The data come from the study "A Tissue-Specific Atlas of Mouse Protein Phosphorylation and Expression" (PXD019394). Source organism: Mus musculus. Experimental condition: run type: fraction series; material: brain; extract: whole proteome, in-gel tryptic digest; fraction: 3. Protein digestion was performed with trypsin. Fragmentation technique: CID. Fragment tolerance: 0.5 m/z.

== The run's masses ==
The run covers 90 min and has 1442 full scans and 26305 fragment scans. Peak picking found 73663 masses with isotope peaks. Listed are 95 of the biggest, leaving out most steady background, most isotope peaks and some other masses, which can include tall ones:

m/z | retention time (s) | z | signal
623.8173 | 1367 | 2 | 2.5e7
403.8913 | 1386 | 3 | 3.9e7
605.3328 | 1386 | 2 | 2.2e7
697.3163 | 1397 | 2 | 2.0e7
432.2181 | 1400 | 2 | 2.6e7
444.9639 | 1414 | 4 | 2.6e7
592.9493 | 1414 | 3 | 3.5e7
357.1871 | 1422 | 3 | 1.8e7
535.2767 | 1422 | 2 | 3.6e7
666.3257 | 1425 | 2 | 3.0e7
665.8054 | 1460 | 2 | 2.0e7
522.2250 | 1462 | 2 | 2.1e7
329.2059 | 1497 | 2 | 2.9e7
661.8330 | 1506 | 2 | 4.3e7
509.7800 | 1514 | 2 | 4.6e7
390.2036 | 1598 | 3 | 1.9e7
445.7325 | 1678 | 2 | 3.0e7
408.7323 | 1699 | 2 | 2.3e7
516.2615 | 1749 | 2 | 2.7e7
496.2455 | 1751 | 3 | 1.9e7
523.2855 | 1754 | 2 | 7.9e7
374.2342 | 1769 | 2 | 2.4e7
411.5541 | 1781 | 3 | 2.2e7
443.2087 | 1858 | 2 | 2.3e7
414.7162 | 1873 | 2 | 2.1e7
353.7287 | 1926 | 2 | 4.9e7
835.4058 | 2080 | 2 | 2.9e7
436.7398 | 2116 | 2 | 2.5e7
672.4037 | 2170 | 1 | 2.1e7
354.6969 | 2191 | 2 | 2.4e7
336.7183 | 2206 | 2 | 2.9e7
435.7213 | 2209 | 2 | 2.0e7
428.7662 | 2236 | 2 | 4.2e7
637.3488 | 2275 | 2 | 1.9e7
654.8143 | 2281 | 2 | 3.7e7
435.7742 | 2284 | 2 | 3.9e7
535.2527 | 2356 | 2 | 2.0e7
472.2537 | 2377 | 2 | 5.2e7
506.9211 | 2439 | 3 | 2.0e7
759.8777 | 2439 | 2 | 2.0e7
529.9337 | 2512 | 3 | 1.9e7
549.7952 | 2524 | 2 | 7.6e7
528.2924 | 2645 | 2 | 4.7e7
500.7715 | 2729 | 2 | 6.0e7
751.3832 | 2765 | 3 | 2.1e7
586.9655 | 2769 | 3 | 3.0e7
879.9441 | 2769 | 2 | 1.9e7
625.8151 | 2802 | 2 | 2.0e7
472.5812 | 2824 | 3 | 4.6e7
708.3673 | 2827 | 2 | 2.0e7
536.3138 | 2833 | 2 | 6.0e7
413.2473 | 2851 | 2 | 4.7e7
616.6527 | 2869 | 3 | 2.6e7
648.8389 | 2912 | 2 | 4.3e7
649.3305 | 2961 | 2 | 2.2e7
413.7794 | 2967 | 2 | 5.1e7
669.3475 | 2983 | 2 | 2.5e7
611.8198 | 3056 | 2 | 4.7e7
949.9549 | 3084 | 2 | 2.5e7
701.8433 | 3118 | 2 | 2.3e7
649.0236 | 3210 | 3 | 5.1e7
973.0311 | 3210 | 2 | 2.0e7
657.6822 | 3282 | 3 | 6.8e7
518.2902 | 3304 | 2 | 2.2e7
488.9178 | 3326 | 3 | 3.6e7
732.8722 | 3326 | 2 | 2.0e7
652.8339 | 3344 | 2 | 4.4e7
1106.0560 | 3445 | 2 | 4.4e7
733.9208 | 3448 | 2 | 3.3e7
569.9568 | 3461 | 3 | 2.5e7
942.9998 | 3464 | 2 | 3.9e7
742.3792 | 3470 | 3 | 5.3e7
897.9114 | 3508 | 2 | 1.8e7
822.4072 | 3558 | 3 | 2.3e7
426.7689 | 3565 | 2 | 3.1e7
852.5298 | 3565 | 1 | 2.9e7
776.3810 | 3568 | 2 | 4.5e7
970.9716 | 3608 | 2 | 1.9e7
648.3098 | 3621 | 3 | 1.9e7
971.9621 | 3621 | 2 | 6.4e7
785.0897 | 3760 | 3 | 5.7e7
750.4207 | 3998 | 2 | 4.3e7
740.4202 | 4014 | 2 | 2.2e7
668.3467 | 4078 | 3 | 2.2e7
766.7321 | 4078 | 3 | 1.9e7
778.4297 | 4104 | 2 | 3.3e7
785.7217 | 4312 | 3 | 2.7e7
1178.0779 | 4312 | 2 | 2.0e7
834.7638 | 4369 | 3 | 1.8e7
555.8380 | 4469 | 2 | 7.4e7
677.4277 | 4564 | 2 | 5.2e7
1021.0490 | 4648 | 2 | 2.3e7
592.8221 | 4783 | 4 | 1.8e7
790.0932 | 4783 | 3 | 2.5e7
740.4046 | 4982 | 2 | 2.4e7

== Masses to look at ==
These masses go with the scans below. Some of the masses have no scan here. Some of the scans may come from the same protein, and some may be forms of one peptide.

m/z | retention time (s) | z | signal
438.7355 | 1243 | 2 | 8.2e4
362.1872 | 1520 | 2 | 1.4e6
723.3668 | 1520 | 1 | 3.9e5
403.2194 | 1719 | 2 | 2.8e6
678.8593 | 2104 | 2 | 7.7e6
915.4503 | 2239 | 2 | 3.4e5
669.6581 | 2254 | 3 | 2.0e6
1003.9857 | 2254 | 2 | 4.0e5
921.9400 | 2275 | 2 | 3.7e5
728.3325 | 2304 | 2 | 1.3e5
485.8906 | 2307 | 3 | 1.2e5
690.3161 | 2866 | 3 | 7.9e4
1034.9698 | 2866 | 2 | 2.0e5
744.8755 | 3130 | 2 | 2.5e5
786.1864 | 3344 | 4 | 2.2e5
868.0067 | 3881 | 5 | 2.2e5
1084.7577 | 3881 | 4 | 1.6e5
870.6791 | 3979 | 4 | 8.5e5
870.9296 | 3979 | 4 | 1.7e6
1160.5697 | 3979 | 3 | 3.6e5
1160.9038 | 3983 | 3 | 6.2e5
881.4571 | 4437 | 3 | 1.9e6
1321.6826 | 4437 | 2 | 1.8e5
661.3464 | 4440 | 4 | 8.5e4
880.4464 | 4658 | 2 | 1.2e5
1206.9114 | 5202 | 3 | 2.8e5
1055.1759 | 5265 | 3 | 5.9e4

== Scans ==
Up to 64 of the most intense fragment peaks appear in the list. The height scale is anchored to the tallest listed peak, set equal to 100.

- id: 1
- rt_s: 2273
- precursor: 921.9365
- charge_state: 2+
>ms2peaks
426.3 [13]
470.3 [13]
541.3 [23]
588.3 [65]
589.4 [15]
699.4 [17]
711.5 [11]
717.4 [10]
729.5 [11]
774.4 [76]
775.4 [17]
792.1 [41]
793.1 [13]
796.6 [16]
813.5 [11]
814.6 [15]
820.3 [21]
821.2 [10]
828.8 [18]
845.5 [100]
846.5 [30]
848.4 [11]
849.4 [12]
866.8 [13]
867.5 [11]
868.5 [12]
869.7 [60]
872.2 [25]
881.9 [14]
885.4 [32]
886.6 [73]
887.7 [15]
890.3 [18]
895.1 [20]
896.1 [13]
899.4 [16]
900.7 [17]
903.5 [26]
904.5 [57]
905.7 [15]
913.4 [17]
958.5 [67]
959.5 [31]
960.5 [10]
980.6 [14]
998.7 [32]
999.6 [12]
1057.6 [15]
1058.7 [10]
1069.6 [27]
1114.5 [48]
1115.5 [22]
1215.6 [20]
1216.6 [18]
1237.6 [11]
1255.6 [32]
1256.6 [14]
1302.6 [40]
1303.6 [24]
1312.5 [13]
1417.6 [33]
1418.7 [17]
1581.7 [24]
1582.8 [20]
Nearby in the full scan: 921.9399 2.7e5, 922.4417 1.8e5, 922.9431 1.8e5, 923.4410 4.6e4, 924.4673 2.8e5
First choice: APTGVDSTGVIAGEGPGDDK (confident)
Fragment assignments: 426.3 [b5]; 541.3 [b6]; 588.3 [y6]; 589.4 [y6 isotope]; 717.4 [y7]; 729.5 [b8]; 774.4 [y8]; 775.4 [y8 isotope]; 845.5 [y9]; 846.5 [y9 isotope]; 867.5 [b10-H2O]; 885.4 [b10]; 886.6 [y19^2]; 958.5 [y10]; 959.5 [y10 isotope]; 980.6 [b11-H2O]; 998.7 [b11]; 999.6 [b11 isotope]; 1057.6 [y11]; 1058.7 [y11 isotope]; 1069.6 [b12]; 1114.5 [y12]; 1115.5 [y12 isotope]; 1215.6 [y13]; 1216.6 [y13 isotope]; 1237.6 [b14-H2O]; 1255.6 [b14]; 1256.6 [b14 isotope]; 1302.6 [y14]; 1303.6 [y14 isotope]; 1417.6 [y15]; 1418.7 [y15 isotope]; 1581.7 [b18]; 1582.8 [b18 isotope]

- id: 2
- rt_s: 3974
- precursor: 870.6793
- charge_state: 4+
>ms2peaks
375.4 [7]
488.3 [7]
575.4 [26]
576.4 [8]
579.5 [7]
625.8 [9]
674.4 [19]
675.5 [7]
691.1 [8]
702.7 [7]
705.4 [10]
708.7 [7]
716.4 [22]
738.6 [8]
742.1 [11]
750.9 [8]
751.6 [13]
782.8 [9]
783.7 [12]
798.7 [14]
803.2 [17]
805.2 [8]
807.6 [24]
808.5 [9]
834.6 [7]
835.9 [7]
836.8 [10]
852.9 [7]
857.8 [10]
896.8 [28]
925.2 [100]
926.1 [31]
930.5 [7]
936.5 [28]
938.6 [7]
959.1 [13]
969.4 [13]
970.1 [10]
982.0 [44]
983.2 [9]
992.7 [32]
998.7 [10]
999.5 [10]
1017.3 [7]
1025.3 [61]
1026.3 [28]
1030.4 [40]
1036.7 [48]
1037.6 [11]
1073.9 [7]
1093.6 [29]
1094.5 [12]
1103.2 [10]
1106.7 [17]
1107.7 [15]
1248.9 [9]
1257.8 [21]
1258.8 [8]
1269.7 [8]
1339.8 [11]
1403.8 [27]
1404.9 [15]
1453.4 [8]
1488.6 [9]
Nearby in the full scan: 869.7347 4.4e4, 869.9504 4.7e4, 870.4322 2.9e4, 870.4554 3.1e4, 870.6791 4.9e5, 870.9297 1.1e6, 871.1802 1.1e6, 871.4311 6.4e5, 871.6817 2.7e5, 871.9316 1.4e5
First choice: TTIDLTHEDNQYSIGNLRPDTEYEVSLISR (confident)
Fragment assignments: 488.3 [y4]; 575.4 [y5]; 576.4 [y5 isotope]; 674.4 [y6]; 675.5 [y6 isotope]; 716.4 [b12^2]; 782.8 [y13^2]; 803.2 [y7]; 835.9 [b15-H2O^2]; 896.8 [y15^2]; 925.2 [y16^2]; 969.4 [b25^3]; 982.0 [y17^2]; 1017.3 [y26^3]; 1025.3 [y18^2]; 1036.7 [b18^2]; 1106.7 [y19^2]; 1257.8 [b22^2]; 1403.8 [b24^2]; 1453.4 [b25^2]

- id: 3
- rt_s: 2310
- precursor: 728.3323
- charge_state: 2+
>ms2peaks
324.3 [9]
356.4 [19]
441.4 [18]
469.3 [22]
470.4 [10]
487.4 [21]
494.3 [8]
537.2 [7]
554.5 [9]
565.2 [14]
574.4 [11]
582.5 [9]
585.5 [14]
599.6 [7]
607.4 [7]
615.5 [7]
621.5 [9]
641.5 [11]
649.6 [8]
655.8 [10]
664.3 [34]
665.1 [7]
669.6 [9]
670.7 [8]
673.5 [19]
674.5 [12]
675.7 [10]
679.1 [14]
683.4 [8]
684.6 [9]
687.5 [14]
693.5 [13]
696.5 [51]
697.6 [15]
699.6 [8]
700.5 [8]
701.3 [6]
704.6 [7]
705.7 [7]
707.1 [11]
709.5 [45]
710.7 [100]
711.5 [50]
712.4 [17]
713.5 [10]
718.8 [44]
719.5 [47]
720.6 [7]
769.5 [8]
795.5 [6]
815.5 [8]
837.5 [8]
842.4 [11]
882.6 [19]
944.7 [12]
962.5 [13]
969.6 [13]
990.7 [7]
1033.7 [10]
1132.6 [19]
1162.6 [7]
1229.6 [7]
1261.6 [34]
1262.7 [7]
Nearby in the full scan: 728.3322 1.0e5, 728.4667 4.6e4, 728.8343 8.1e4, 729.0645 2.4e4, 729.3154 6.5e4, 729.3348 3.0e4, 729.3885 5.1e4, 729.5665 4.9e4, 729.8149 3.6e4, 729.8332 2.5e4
First choice: GHEYSIQFAEM(ox)K (confident)
Fragment assignments: 324.3 [b3]; 469.3 [b4-H2O]; 487.4 [b4]; 494.3 [y4]; 574.4 [b5]; 641.5 [y5]; 687.5 [b6]; 719.5 [precursor-H2O^2]; 769.5 [y6]; 815.5 [b7]; 882.6 [y7]; 962.5 [b8]; 969.6 [y8]; 1033.7 [b9]; 1132.6 [y9]; 1162.6 [b10]; 1261.6 [y10]; 1262.7 [y10 isotope]

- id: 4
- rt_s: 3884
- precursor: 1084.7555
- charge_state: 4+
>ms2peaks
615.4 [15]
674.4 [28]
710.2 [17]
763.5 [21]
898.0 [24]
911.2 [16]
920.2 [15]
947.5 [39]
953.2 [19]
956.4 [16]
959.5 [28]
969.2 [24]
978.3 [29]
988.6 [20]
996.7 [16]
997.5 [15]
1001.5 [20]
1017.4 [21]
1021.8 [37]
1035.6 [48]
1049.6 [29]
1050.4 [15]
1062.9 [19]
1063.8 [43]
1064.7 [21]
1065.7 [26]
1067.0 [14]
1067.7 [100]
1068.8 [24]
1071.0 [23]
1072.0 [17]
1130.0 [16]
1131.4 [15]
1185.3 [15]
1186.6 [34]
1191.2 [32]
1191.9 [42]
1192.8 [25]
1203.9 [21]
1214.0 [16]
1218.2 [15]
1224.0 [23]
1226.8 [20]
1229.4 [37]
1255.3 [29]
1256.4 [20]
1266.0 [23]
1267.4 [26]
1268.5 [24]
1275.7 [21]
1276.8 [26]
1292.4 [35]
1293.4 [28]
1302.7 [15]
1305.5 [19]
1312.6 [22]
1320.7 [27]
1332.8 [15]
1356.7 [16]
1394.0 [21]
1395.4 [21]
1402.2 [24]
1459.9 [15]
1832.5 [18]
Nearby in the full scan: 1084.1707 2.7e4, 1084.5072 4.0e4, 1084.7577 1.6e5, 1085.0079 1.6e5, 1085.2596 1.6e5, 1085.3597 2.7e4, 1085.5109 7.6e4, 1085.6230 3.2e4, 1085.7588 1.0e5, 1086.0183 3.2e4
First choice: GPVGDSHLGEIWVNSPHTASGYYTIYDSETLQADHFNTR with an M+1 precursor (unlikely); GPVGDSHLGEIWVN(deam)SPHTASGYYTIYDSETLQADHFNTR (unlikely)
Fragment assignments (first sequence): 674.4 [y5]; 763.5 [b8]; 969.2 [b19-H2O^2]; 978.3 [b19^2]; 988.6 [y8]; 1021.8 [b20^2]; 1131.4 [b22^2]; 1191.2 [y20^2]; 1191.9 [y31^3]; 1226.8 [y21^2]; 1229.4 [y32^3]; 1402.2 [b26^2]

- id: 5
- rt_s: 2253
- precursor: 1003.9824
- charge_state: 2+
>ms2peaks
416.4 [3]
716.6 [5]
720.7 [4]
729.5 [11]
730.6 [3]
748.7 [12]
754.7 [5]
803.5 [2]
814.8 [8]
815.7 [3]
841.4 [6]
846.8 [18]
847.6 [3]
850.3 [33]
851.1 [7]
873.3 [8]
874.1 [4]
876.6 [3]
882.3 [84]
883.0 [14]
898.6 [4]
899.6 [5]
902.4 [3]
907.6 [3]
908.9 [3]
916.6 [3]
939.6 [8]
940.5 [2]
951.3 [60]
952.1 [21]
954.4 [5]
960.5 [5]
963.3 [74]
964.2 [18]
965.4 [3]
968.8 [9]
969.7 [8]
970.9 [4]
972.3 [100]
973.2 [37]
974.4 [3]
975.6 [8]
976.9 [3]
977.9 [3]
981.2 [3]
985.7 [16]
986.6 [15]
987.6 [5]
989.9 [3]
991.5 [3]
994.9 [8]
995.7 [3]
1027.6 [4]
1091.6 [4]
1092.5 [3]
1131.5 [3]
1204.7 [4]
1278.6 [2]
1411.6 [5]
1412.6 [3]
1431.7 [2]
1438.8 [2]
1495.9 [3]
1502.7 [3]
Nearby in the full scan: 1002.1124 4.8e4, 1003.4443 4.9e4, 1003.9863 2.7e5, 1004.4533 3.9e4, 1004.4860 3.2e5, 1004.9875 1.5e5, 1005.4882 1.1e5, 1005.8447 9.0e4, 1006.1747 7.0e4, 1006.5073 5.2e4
First choice: EDAPVGPHLQSM(ox)PSEQIR (confident)
Fragment assignments: 416.4 [y3]; 729.5 [y6]; 730.6 [y6 isotope]; 748.7 [y13^2]; 803.5 [b8]; 846.8 [y15^2]; 873.3 [y16-H2O^2]; 876.6 [y7]; 882.3 [y16^2]; 898.6 [b9-H2O]; 916.6 [b9]; 939.6 [y17^2]; 963.3 [y8]; 964.2 [y8 isotope]; 1027.6 [b10-NH3]; 1091.6 [y9]; 1092.5 [y9 isotope]; 1131.5 [b11]; 1204.7 [y10]; 1278.6 [b12]; 1438.8 [y12]; 1495.9 [y13]

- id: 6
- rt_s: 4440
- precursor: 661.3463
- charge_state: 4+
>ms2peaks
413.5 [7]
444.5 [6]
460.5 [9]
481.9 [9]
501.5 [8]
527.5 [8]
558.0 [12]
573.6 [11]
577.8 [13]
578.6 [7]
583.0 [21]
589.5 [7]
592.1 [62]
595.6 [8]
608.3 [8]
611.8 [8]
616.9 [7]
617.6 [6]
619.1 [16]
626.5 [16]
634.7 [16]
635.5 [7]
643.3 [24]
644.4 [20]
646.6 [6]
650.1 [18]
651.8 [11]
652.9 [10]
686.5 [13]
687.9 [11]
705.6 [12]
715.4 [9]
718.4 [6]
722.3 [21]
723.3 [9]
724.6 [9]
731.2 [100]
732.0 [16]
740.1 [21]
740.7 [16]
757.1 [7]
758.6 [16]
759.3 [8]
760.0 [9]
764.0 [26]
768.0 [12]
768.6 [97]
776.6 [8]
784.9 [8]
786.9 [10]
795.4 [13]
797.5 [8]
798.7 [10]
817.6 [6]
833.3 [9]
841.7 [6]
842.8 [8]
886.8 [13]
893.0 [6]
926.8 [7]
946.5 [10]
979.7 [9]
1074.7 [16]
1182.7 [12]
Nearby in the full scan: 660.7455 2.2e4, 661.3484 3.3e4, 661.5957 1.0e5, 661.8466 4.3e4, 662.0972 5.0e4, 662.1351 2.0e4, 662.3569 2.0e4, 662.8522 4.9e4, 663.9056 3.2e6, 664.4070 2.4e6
First choice: DATSHVLTDLEPGQEYTVLLIAEK (confident)
Fragment assignments: 413.5 [b8^2]; 460.5 [y4]; 527.5 [b10^2]; 573.6 [y5]; 592.1 [b11^2]; 686.5 [y6]; 731.2 [y13^2]; 757.1 [y20^3]; 768.6 [y7-NH3]; 795.4 [y14^2]; 886.8 [y8]; 1182.7 [b11]

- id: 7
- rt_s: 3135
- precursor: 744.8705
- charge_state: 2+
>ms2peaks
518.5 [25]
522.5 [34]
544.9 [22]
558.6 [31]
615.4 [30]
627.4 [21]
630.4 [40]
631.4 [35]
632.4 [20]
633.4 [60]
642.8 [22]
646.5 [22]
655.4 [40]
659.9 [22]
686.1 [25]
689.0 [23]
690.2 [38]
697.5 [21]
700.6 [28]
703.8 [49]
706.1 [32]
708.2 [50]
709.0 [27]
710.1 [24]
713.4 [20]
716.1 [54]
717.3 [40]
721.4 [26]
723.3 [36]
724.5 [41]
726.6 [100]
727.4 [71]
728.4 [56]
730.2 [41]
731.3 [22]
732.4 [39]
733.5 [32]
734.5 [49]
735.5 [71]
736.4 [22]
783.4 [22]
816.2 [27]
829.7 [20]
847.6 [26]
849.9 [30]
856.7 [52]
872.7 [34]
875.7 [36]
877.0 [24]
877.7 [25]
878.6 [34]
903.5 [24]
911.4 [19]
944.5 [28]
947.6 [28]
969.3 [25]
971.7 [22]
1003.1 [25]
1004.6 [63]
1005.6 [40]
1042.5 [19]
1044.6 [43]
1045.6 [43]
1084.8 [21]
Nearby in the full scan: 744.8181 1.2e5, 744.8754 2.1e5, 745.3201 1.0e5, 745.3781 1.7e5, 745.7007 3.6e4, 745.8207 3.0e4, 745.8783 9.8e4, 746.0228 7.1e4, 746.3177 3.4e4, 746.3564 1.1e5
First choice: LEELEEIDISGNK (probable)
Fragment assignments: 518.5 [y5]; 633.4 [y6]; 856.7 [b7]; 875.7 [y8]; 971.7 [b8]; 1004.6 [y9]; 1005.6 [y9 isotope]; 1084.8 [b9]

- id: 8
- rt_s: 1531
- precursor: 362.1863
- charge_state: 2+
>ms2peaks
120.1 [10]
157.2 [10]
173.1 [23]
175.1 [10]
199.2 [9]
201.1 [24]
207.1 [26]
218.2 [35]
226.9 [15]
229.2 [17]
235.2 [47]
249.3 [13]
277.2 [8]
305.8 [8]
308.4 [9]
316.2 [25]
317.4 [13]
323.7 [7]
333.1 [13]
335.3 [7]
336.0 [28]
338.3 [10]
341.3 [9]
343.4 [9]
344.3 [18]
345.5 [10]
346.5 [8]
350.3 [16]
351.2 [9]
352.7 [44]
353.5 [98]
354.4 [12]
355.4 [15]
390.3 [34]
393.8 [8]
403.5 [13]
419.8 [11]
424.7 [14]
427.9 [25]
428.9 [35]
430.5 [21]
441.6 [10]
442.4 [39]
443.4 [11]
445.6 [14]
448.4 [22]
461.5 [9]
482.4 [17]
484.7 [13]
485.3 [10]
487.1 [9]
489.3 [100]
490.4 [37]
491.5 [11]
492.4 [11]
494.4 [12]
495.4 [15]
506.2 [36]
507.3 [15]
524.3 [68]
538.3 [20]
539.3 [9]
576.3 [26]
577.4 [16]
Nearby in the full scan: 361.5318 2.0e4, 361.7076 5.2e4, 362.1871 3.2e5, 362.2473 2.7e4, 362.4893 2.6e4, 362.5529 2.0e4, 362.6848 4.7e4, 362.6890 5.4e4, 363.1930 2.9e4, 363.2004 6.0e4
First choice: FSVGDAK (probable)
Fragment assignments: 207.1 [a2]; 218.2 [y2]; 235.2 [b2]; 316.2 [b3-H2O or y3-NH3]; 353.5 [precursor-H2O^2]; 390.3 [y4]; 489.3 [y5]; 490.4 [y5 isotope]; 506.2 [b5]; 507.3 [b5 isotope]; 576.3 [y6]

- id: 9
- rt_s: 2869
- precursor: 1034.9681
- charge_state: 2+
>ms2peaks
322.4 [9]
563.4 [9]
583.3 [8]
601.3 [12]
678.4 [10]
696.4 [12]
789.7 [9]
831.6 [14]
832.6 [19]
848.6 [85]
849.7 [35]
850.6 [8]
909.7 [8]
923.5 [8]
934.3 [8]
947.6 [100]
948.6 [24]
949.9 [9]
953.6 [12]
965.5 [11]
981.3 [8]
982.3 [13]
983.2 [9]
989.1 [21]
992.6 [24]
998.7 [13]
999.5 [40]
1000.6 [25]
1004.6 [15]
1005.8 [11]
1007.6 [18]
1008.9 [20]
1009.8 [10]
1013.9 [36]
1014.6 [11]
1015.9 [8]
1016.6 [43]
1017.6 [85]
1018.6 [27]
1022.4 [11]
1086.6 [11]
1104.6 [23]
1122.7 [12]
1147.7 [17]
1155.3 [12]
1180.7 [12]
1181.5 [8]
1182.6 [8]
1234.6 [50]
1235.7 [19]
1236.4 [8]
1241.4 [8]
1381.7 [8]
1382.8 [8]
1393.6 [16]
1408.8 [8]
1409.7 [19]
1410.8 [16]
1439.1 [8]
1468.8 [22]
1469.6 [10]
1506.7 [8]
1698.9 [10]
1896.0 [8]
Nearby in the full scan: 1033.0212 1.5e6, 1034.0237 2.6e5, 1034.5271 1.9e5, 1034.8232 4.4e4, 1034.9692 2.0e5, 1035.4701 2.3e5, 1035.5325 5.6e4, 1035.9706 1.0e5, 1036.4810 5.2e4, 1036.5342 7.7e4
First choice: PASDTESFSLSPSAESVSDR (probable)
Fragment assignments: 563.4 [y5]; 583.3 [b6-H2O]; 601.3 [b6]; 832.6 [y8-H2O]; 947.6 [y9]; 948.6 [y9 isotope]; 1017.6 [b10-H2O or y10-NH3]; 1104.6 [b11-H2O]; 1122.7 [b11]; 1147.7 [y11]; 1234.6 [y12]; 1235.7 [y12 isotope]; 1381.7 [y13]; 1382.8 [y13 isotope]; 1468.8 [y14]; 1506.7 [b15]; 1698.9 [y16]

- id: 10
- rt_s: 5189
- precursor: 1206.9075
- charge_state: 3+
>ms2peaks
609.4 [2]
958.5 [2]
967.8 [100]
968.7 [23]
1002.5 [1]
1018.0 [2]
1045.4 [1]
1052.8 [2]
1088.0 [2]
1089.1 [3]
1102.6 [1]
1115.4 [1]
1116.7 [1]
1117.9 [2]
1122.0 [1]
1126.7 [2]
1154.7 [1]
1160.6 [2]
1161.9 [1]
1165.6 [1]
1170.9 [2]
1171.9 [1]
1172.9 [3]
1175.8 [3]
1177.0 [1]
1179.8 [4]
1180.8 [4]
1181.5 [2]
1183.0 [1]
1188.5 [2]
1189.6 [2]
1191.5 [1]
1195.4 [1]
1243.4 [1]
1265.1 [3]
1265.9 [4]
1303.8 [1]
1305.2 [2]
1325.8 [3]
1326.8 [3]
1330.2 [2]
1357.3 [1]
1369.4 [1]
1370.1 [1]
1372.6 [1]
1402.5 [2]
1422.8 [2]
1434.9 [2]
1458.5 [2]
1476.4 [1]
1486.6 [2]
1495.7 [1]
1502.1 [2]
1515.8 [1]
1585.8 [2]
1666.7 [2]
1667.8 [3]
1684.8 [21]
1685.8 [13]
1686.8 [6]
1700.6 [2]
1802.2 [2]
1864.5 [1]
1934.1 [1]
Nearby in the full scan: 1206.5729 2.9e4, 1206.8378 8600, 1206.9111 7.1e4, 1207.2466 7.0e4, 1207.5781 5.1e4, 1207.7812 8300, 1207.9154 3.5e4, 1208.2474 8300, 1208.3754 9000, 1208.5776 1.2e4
First choice: DEQDGASADAEPWAAAVPPEWVPIIQQDIQSQR with an M+1 precursor (likely)
Fragment assignments: 967.8 [y16^2]; 1265.1 [y22^2]; 1325.8 [y11]; 1326.8 [y11 isotope]; 1667.8 [b17-NH3]; 1684.8 [b17]; 1685.8 [b17 isotope]

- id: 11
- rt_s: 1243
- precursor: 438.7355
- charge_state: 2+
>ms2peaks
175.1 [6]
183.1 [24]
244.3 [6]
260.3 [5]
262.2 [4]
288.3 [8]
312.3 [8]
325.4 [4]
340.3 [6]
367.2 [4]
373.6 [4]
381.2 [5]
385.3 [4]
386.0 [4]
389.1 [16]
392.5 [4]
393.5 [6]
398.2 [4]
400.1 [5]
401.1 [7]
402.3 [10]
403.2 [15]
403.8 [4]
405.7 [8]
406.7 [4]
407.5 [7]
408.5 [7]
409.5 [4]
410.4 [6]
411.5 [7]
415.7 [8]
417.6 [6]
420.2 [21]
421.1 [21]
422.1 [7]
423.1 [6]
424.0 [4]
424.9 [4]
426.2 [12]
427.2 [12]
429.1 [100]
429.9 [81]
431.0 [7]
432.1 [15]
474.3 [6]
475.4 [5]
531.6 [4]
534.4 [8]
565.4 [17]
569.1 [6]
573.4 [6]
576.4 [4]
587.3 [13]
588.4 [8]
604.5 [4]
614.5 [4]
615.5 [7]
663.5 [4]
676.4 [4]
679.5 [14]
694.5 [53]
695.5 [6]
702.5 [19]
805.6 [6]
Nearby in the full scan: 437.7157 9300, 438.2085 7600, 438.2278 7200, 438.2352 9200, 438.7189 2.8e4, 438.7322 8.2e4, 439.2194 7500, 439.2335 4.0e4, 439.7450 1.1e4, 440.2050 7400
First choice: unknown

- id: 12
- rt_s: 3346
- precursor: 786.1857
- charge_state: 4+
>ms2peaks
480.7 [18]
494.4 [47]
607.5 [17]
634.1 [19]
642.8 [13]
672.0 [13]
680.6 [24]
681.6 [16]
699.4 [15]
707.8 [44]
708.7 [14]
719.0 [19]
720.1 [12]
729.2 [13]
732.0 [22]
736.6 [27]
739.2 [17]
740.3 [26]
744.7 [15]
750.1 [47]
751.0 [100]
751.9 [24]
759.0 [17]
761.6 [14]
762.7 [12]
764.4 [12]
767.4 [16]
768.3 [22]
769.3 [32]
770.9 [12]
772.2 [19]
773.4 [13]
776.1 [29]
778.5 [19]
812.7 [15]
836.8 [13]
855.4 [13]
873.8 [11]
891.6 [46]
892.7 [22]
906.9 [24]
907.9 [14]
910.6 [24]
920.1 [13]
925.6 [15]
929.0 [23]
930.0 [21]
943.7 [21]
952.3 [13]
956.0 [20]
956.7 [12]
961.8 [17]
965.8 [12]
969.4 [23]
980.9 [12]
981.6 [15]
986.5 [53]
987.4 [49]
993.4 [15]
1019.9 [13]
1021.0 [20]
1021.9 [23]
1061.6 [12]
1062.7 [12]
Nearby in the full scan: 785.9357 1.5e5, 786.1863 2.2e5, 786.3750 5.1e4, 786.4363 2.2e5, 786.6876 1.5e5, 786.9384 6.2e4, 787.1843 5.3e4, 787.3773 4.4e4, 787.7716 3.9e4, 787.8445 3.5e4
First choice: ALEVIRPAHILQEKEEQHQLAVNAYLK with an M+1 precursor (probable)
Fragment assignments: 494.4 [y4]; 751.0 [b19^3]; 761.6 [b7-H2O or y7-NH3]; 772.2 [y13^2]; 778.5 [y7]; 891.6 [y8]; 892.7 [y8 isotope]; 929.0 [b16^2]; 986.5 [y25^3]; 1061.6 [b18^2]

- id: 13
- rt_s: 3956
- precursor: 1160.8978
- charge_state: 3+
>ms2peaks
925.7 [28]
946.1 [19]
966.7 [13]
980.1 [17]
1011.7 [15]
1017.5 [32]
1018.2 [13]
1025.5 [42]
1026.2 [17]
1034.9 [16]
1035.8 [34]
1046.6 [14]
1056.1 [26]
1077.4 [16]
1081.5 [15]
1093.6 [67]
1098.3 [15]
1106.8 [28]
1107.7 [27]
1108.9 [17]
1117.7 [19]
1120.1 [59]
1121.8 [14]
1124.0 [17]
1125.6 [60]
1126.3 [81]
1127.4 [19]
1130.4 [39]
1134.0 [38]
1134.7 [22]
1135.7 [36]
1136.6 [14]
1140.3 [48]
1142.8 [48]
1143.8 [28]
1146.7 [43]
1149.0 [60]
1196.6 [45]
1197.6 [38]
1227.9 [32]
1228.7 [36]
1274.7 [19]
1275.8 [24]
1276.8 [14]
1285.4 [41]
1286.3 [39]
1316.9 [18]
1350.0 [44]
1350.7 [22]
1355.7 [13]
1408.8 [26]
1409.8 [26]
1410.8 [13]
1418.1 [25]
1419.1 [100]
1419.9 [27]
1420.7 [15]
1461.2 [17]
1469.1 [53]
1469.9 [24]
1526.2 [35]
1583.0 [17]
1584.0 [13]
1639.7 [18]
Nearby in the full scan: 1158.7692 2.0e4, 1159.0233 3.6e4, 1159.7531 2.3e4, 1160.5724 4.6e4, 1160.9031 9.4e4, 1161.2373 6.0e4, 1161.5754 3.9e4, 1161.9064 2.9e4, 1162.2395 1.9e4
First choice: TTIDLTHEDNQYSIGN(deam)LRPDTEYEVSLISR (likely); TTIDLTHEDN(deam)QYSIGNLRPDTEYEVSLISR (unlikely); TTIDLTHEDNQ(deam)YSIGNLRPDTEYEVSLISR (unlikely)
Fragment assignments (first sequence): 925.7 [y16^2]; 966.7 [y8]; 980.1 [y25^3]; 1025.5 [y18^2]; 1056.1 [y27^3]; 1093.6 [y28^3]; 1140.3 [b10]; 1196.6 [y10]; 1197.6 [y10 isotope]; 1350.0 [y23^2]; 1408.8 [y12]; 1409.8 [y12 isotope]; 1419.1 [y24^2]; 1469.1 [y25^2]; 1526.2 [y26^2]; 1639.7 [y28^2]

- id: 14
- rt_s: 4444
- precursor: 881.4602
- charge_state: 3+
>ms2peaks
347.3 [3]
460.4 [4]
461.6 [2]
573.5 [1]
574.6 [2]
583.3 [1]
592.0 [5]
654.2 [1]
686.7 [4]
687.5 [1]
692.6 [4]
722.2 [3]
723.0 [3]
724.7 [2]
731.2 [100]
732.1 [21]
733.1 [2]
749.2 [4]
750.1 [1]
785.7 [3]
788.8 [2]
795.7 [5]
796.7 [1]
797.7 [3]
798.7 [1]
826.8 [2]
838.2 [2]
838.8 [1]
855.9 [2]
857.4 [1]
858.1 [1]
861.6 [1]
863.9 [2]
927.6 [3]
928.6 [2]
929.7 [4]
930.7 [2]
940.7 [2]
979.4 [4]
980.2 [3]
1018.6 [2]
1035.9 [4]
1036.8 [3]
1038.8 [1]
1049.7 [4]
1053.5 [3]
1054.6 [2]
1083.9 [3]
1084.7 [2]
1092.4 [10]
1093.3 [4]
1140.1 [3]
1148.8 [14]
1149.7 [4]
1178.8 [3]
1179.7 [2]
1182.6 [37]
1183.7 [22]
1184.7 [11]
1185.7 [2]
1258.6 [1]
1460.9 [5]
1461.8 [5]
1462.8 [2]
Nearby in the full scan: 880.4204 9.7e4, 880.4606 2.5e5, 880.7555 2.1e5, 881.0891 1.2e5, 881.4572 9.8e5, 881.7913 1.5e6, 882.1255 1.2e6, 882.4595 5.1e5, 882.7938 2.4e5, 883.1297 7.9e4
Same neutral mass as scan 6, in a different charge state and at about the same time. Recurring here: scan 6's b11, b11^2, y4, y13^2 and y14^2.
First choice: DATSHVLTDLEPGQEYTVLLIAEK (confident)
Fragment assignments: 347.3 [y3]; 460.4 [y4]; 592.0 [b11^2]; 731.2 [y13^2]; 785.7 [y7]; 795.7 [y14^2]; 797.7 [b15^2]; 929.7 [b17^2]; 1035.9 [b19^2]; 1049.7 [y9]; 1053.5 [b10]; 1054.6 [b10 isotope]; 1092.4 [b20^2]; 1148.8 [b21^2]; 1178.8 [y10]; 1179.7 [y10 isotope]; 1182.6 [b11]; 1183.7 [b11 isotope]; 1460.9 [y13]; 1461.8 [y13 isotope]

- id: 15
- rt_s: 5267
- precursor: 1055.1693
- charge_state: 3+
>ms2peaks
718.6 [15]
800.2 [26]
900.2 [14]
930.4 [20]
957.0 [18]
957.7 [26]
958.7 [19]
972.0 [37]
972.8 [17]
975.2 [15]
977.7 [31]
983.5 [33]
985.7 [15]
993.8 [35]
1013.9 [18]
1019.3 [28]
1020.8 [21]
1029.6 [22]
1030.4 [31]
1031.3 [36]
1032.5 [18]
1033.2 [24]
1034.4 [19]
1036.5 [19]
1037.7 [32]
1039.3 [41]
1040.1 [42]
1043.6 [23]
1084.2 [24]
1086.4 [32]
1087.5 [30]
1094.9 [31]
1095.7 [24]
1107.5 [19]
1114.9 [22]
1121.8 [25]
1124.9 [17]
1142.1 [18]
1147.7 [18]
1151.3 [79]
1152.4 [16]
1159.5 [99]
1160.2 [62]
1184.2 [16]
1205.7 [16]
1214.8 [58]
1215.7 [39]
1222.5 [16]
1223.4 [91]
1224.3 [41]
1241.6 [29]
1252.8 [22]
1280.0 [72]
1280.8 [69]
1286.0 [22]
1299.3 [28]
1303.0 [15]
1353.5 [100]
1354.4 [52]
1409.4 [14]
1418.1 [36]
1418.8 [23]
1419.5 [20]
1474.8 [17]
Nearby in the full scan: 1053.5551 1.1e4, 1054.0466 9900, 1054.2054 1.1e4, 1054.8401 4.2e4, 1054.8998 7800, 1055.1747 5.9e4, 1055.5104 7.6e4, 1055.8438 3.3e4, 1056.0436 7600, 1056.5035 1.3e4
First choice: TNLEFLQEQ(deam)FNSIAAHVLHC(cam)TDSGFGAR (possible); TNLEFLQEQFN(deam)SIAAHVLHC(cam)TDSGFGAR (unlikely)
Fragment assignments (first sequence): 718.6 [b6]; 800.2 [y15^2]; 900.2 [y17^2]; 957.0 [y18^2]; 983.5 [y26^3]; 1030.4 [y19^2]; 1094.9 [y20^2]; 1107.5 [y10]; 1159.5 [y21^2]; 1223.4 [y22^2]; 1280.0 [y23^2]; 1286.0 [b22^2]; 1353.5 [y24^2]; 1418.1 [y25^2]; 1474.8 [y26^2]

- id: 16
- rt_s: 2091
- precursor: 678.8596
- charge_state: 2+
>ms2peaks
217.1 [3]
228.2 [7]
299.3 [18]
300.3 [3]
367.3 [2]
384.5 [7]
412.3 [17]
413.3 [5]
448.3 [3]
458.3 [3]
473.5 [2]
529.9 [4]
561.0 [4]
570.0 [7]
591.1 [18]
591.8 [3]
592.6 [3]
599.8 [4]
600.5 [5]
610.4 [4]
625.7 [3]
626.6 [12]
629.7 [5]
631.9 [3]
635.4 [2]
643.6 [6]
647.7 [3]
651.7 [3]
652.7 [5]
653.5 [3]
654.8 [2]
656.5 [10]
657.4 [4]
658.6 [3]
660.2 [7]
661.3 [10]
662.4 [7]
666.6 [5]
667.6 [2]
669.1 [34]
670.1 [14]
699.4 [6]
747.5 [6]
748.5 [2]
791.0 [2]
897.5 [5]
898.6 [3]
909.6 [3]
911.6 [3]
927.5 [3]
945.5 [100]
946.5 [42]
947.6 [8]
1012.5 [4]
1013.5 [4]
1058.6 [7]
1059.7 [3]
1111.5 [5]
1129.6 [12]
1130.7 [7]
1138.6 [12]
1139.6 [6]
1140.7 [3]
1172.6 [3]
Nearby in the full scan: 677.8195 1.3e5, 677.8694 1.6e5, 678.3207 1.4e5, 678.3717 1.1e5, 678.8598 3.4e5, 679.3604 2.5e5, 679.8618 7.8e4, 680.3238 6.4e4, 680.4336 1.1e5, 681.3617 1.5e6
First choice: none found

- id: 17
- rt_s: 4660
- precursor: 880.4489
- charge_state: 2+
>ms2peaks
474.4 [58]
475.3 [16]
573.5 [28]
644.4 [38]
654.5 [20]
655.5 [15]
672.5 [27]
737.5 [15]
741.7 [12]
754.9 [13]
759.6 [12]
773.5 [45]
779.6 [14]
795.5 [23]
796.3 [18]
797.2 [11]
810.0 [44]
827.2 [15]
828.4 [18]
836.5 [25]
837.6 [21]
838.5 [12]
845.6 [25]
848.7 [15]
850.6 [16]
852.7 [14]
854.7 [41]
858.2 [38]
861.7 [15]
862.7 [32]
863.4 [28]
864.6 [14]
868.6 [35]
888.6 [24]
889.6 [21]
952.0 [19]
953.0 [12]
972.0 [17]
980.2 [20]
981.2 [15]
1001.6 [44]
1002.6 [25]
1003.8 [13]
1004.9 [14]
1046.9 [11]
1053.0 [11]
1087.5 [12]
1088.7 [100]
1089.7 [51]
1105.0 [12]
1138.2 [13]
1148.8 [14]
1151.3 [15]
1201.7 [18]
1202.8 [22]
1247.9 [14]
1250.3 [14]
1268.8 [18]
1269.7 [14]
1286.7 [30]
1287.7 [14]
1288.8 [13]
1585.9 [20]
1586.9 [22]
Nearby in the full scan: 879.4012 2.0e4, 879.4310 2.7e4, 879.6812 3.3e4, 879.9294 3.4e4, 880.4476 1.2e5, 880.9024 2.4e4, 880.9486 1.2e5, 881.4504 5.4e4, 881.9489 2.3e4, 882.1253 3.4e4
First choice: GLWDSLSIDEAVEAVR (confident)
Fragment assignments: 474.4 [y4]; 475.3 [y4 isotope]; 573.5 [y5]; 644.4 [y6]; 654.5 [b6-H2O]; 672.5 [b6]; 759.6 [b7]; 773.5 [y7]; 795.5 [y14^2]; 888.6 [y8]; 1001.6 [y9]; 1002.6 [y9 isotope]; 1088.7 [y10]; 1089.7 [y10 isotope]; 1201.7 [y11]; 1268.8 [b12-H2O]; 1269.7 [b12-H2O isotope]; 1286.7 [b12]; 1287.7 [b12 isotope]; 1288.8 [y12]; 1585.9 [b15]; 1586.9 [b15 isotope]

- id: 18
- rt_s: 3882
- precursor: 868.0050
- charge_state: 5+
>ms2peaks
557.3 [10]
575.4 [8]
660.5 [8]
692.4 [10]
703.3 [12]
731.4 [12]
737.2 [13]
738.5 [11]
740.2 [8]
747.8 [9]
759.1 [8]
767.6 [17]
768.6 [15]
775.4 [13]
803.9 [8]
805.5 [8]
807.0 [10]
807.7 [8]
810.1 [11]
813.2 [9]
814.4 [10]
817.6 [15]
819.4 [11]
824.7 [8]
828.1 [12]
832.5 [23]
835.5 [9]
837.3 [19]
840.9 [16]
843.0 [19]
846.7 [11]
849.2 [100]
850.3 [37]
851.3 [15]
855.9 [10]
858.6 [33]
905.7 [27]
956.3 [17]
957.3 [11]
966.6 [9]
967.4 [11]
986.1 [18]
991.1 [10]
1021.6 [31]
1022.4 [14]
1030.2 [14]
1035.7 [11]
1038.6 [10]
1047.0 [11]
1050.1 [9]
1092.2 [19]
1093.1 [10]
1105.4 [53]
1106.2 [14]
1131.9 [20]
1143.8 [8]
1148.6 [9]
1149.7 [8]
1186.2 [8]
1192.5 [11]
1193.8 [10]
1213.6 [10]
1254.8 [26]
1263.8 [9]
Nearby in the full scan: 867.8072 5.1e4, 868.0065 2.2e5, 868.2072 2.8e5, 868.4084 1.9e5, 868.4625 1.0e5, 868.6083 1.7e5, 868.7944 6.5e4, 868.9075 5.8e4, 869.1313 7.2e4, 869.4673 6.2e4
First choice: GPVGDSHLGEIWVNSPHTASGYYTIYDSETLQADHFN(deam)TR (unlikely); GPVGDSHLGEIWVNSPHTASGYYTIYDSETLQADHFNTR with an M+1 precursor (unlikely); GPVGDSHLGEIWVNSPHTASGYYTIYDSETLQ(deam)ADHFNTR (unlikely); GPVGDSHLGEIWVN(deam)SPHTASGYYTIYDSETLQADHFNTR (unlikely)
Fragment assignments (first sequence): 731.4 [b14^2]; 849.2 [y14^2]; 1021.6 [b20^2]; 1050.1 [b21^2]; 1131.9 [b22^2]; 1263.8 [b24^2]

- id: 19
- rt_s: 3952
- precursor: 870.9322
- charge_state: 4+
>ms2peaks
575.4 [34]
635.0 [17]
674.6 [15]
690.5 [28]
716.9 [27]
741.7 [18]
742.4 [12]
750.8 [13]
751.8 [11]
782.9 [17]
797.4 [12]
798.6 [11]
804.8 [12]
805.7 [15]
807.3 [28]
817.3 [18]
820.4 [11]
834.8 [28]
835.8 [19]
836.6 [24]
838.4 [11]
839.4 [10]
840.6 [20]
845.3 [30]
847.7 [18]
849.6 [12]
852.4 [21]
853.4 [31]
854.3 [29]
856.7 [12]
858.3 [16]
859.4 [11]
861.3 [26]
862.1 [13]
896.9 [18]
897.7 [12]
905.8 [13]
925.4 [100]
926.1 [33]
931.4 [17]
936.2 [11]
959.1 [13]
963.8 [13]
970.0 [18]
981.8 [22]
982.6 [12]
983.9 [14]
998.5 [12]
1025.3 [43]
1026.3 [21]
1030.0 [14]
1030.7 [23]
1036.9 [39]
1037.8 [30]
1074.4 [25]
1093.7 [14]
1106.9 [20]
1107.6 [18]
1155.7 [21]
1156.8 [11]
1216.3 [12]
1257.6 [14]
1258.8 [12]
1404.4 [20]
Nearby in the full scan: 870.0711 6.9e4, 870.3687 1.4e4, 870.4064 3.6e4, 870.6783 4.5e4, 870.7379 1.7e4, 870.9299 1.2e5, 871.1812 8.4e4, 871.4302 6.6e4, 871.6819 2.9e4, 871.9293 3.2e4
Relative to scan 2, this peptide measures about 1.01 Da heavier. The peaks in common include scan 2's b18^2, y5, y6, y15^2, y16^2 and y18^2.
First choice: TTIDLTHEDNQYSIGN(deam)LRPDTEYEVSLISR (possible); TTIDLTHEDNQYSIGNLRPDTEYEVSLISR with an M+1 precursor (possible)
Fragment assignments (first sequence): 575.4 [y5]; 635.0 [b11^2]; 674.6 [y6]; 845.3 [b15^2]; 896.9 [y15^2]; 925.4 [y16^2]; 959.1 [b17^2]; 1025.3 [y18^2]; 1036.9 [b18^2]; 1404.4 [b24^2]

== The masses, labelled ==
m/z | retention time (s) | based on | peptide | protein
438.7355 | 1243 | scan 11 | not assigned | -
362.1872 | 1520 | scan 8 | FSVGDAK | Tnc
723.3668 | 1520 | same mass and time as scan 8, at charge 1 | FSVGDAK | Tnc
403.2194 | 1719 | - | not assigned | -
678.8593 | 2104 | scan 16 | not assigned | -
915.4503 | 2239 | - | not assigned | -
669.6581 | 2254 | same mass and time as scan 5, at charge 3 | EDAPVGPHLQSM(ox)PSEQIR | Eif3a
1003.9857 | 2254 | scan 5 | EDAPVGPHLQSM(ox)PSEQIR | Eif3a
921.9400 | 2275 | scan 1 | APTGVDSTGVIAGEGPGDDK | Phlpp1
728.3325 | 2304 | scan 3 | GHEYSIQFAEM(ox)K | Tnc
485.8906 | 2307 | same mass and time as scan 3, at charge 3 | GHEYSIQFAEM(ox)K | Tnc
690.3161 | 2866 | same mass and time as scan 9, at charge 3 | PASDTESFSLSPSAESVSDR | Phlpp1
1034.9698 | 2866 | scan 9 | PASDTESFSLSPSAESVSDR | Phlpp1
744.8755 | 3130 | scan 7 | LEELEEIDISGNK | Phlpp1
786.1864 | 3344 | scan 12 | ALEVIRPAHILQEKEEQHQLAVNAYLK with an M+1 precursor | Eif3a
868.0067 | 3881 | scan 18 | GPVGDSHLGEIWVNSPHTASGYYTIYDSETLQADHFN(deam)TR (only a guess) | Dip2b, if the peptide is right
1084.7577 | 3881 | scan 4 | GPVGDSHLGEIWVNSPHTASGYYTIYDSETLQADHFNTR with an M+1 precursor (only a guess) | Dip2b, if the peptide is right
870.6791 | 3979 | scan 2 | TTIDLTHEDNQYSIGNLRPDTEYEVSLISR | Tnc
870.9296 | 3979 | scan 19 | TTIDLTHEDNQYSIGN(deam)LRPDTEYEVSLISR (modification uncertain) | Tnc
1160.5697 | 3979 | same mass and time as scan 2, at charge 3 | TTIDLTHEDNQYSIGNLRPDTEYEVSLISR | Tnc
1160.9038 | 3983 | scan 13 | TTIDLTHEDNQYSIGN(deam)LRPDTEYEVSLISR (site uncertain) | Tnc
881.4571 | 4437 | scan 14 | DATSHVLTDLEPGQEYTVLLIAEK | Tnc
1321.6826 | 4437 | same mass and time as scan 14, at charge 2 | DATSHVLTDLEPGQEYTVLLIAEK | Tnc
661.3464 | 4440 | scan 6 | DATSHVLTDLEPGQEYTVLLIAEK | Tnc
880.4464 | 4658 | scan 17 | GLWDSLSIDEAVEAVR | Phlpp1
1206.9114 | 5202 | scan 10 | DEQDGASADAEPWAAAVPPEWVPIIQQDIQSQR with an M+1 precursor (uncertain) | Bag6, if the peptide is right
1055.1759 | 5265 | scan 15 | TNLEFLQEQ(deam)FNSIAAHVLHC(cam)TDSGFGAR (uncertain) | Bag6, if the peptide is right

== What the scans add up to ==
- Scans 1, 7, 9 and 17: 4 peptides of PH domain leucine-rich repeat-containing protein phosphatase 1 (Phlpp1, Q8CHE4). These scans cover residues 311-330, 379-398, 1015-1027 and 1331-1346 of its 1687 residues.
- Scans 2, 3, 6, 8, 13, 14 and 19: 4 peptides of Tenascin (Tnc, Q80YX1). These scans cover residues 847-876, 1034-1057, 1999-2005 and 2083-2094 of its 2110 residues.
- Scans 5 and 12: 2 peptides of Eukaryotic translation initiation factor 3 subunit A (Eif3a, P23116). These scans cover residues 503-520 and 533-559 of its 1344 residues.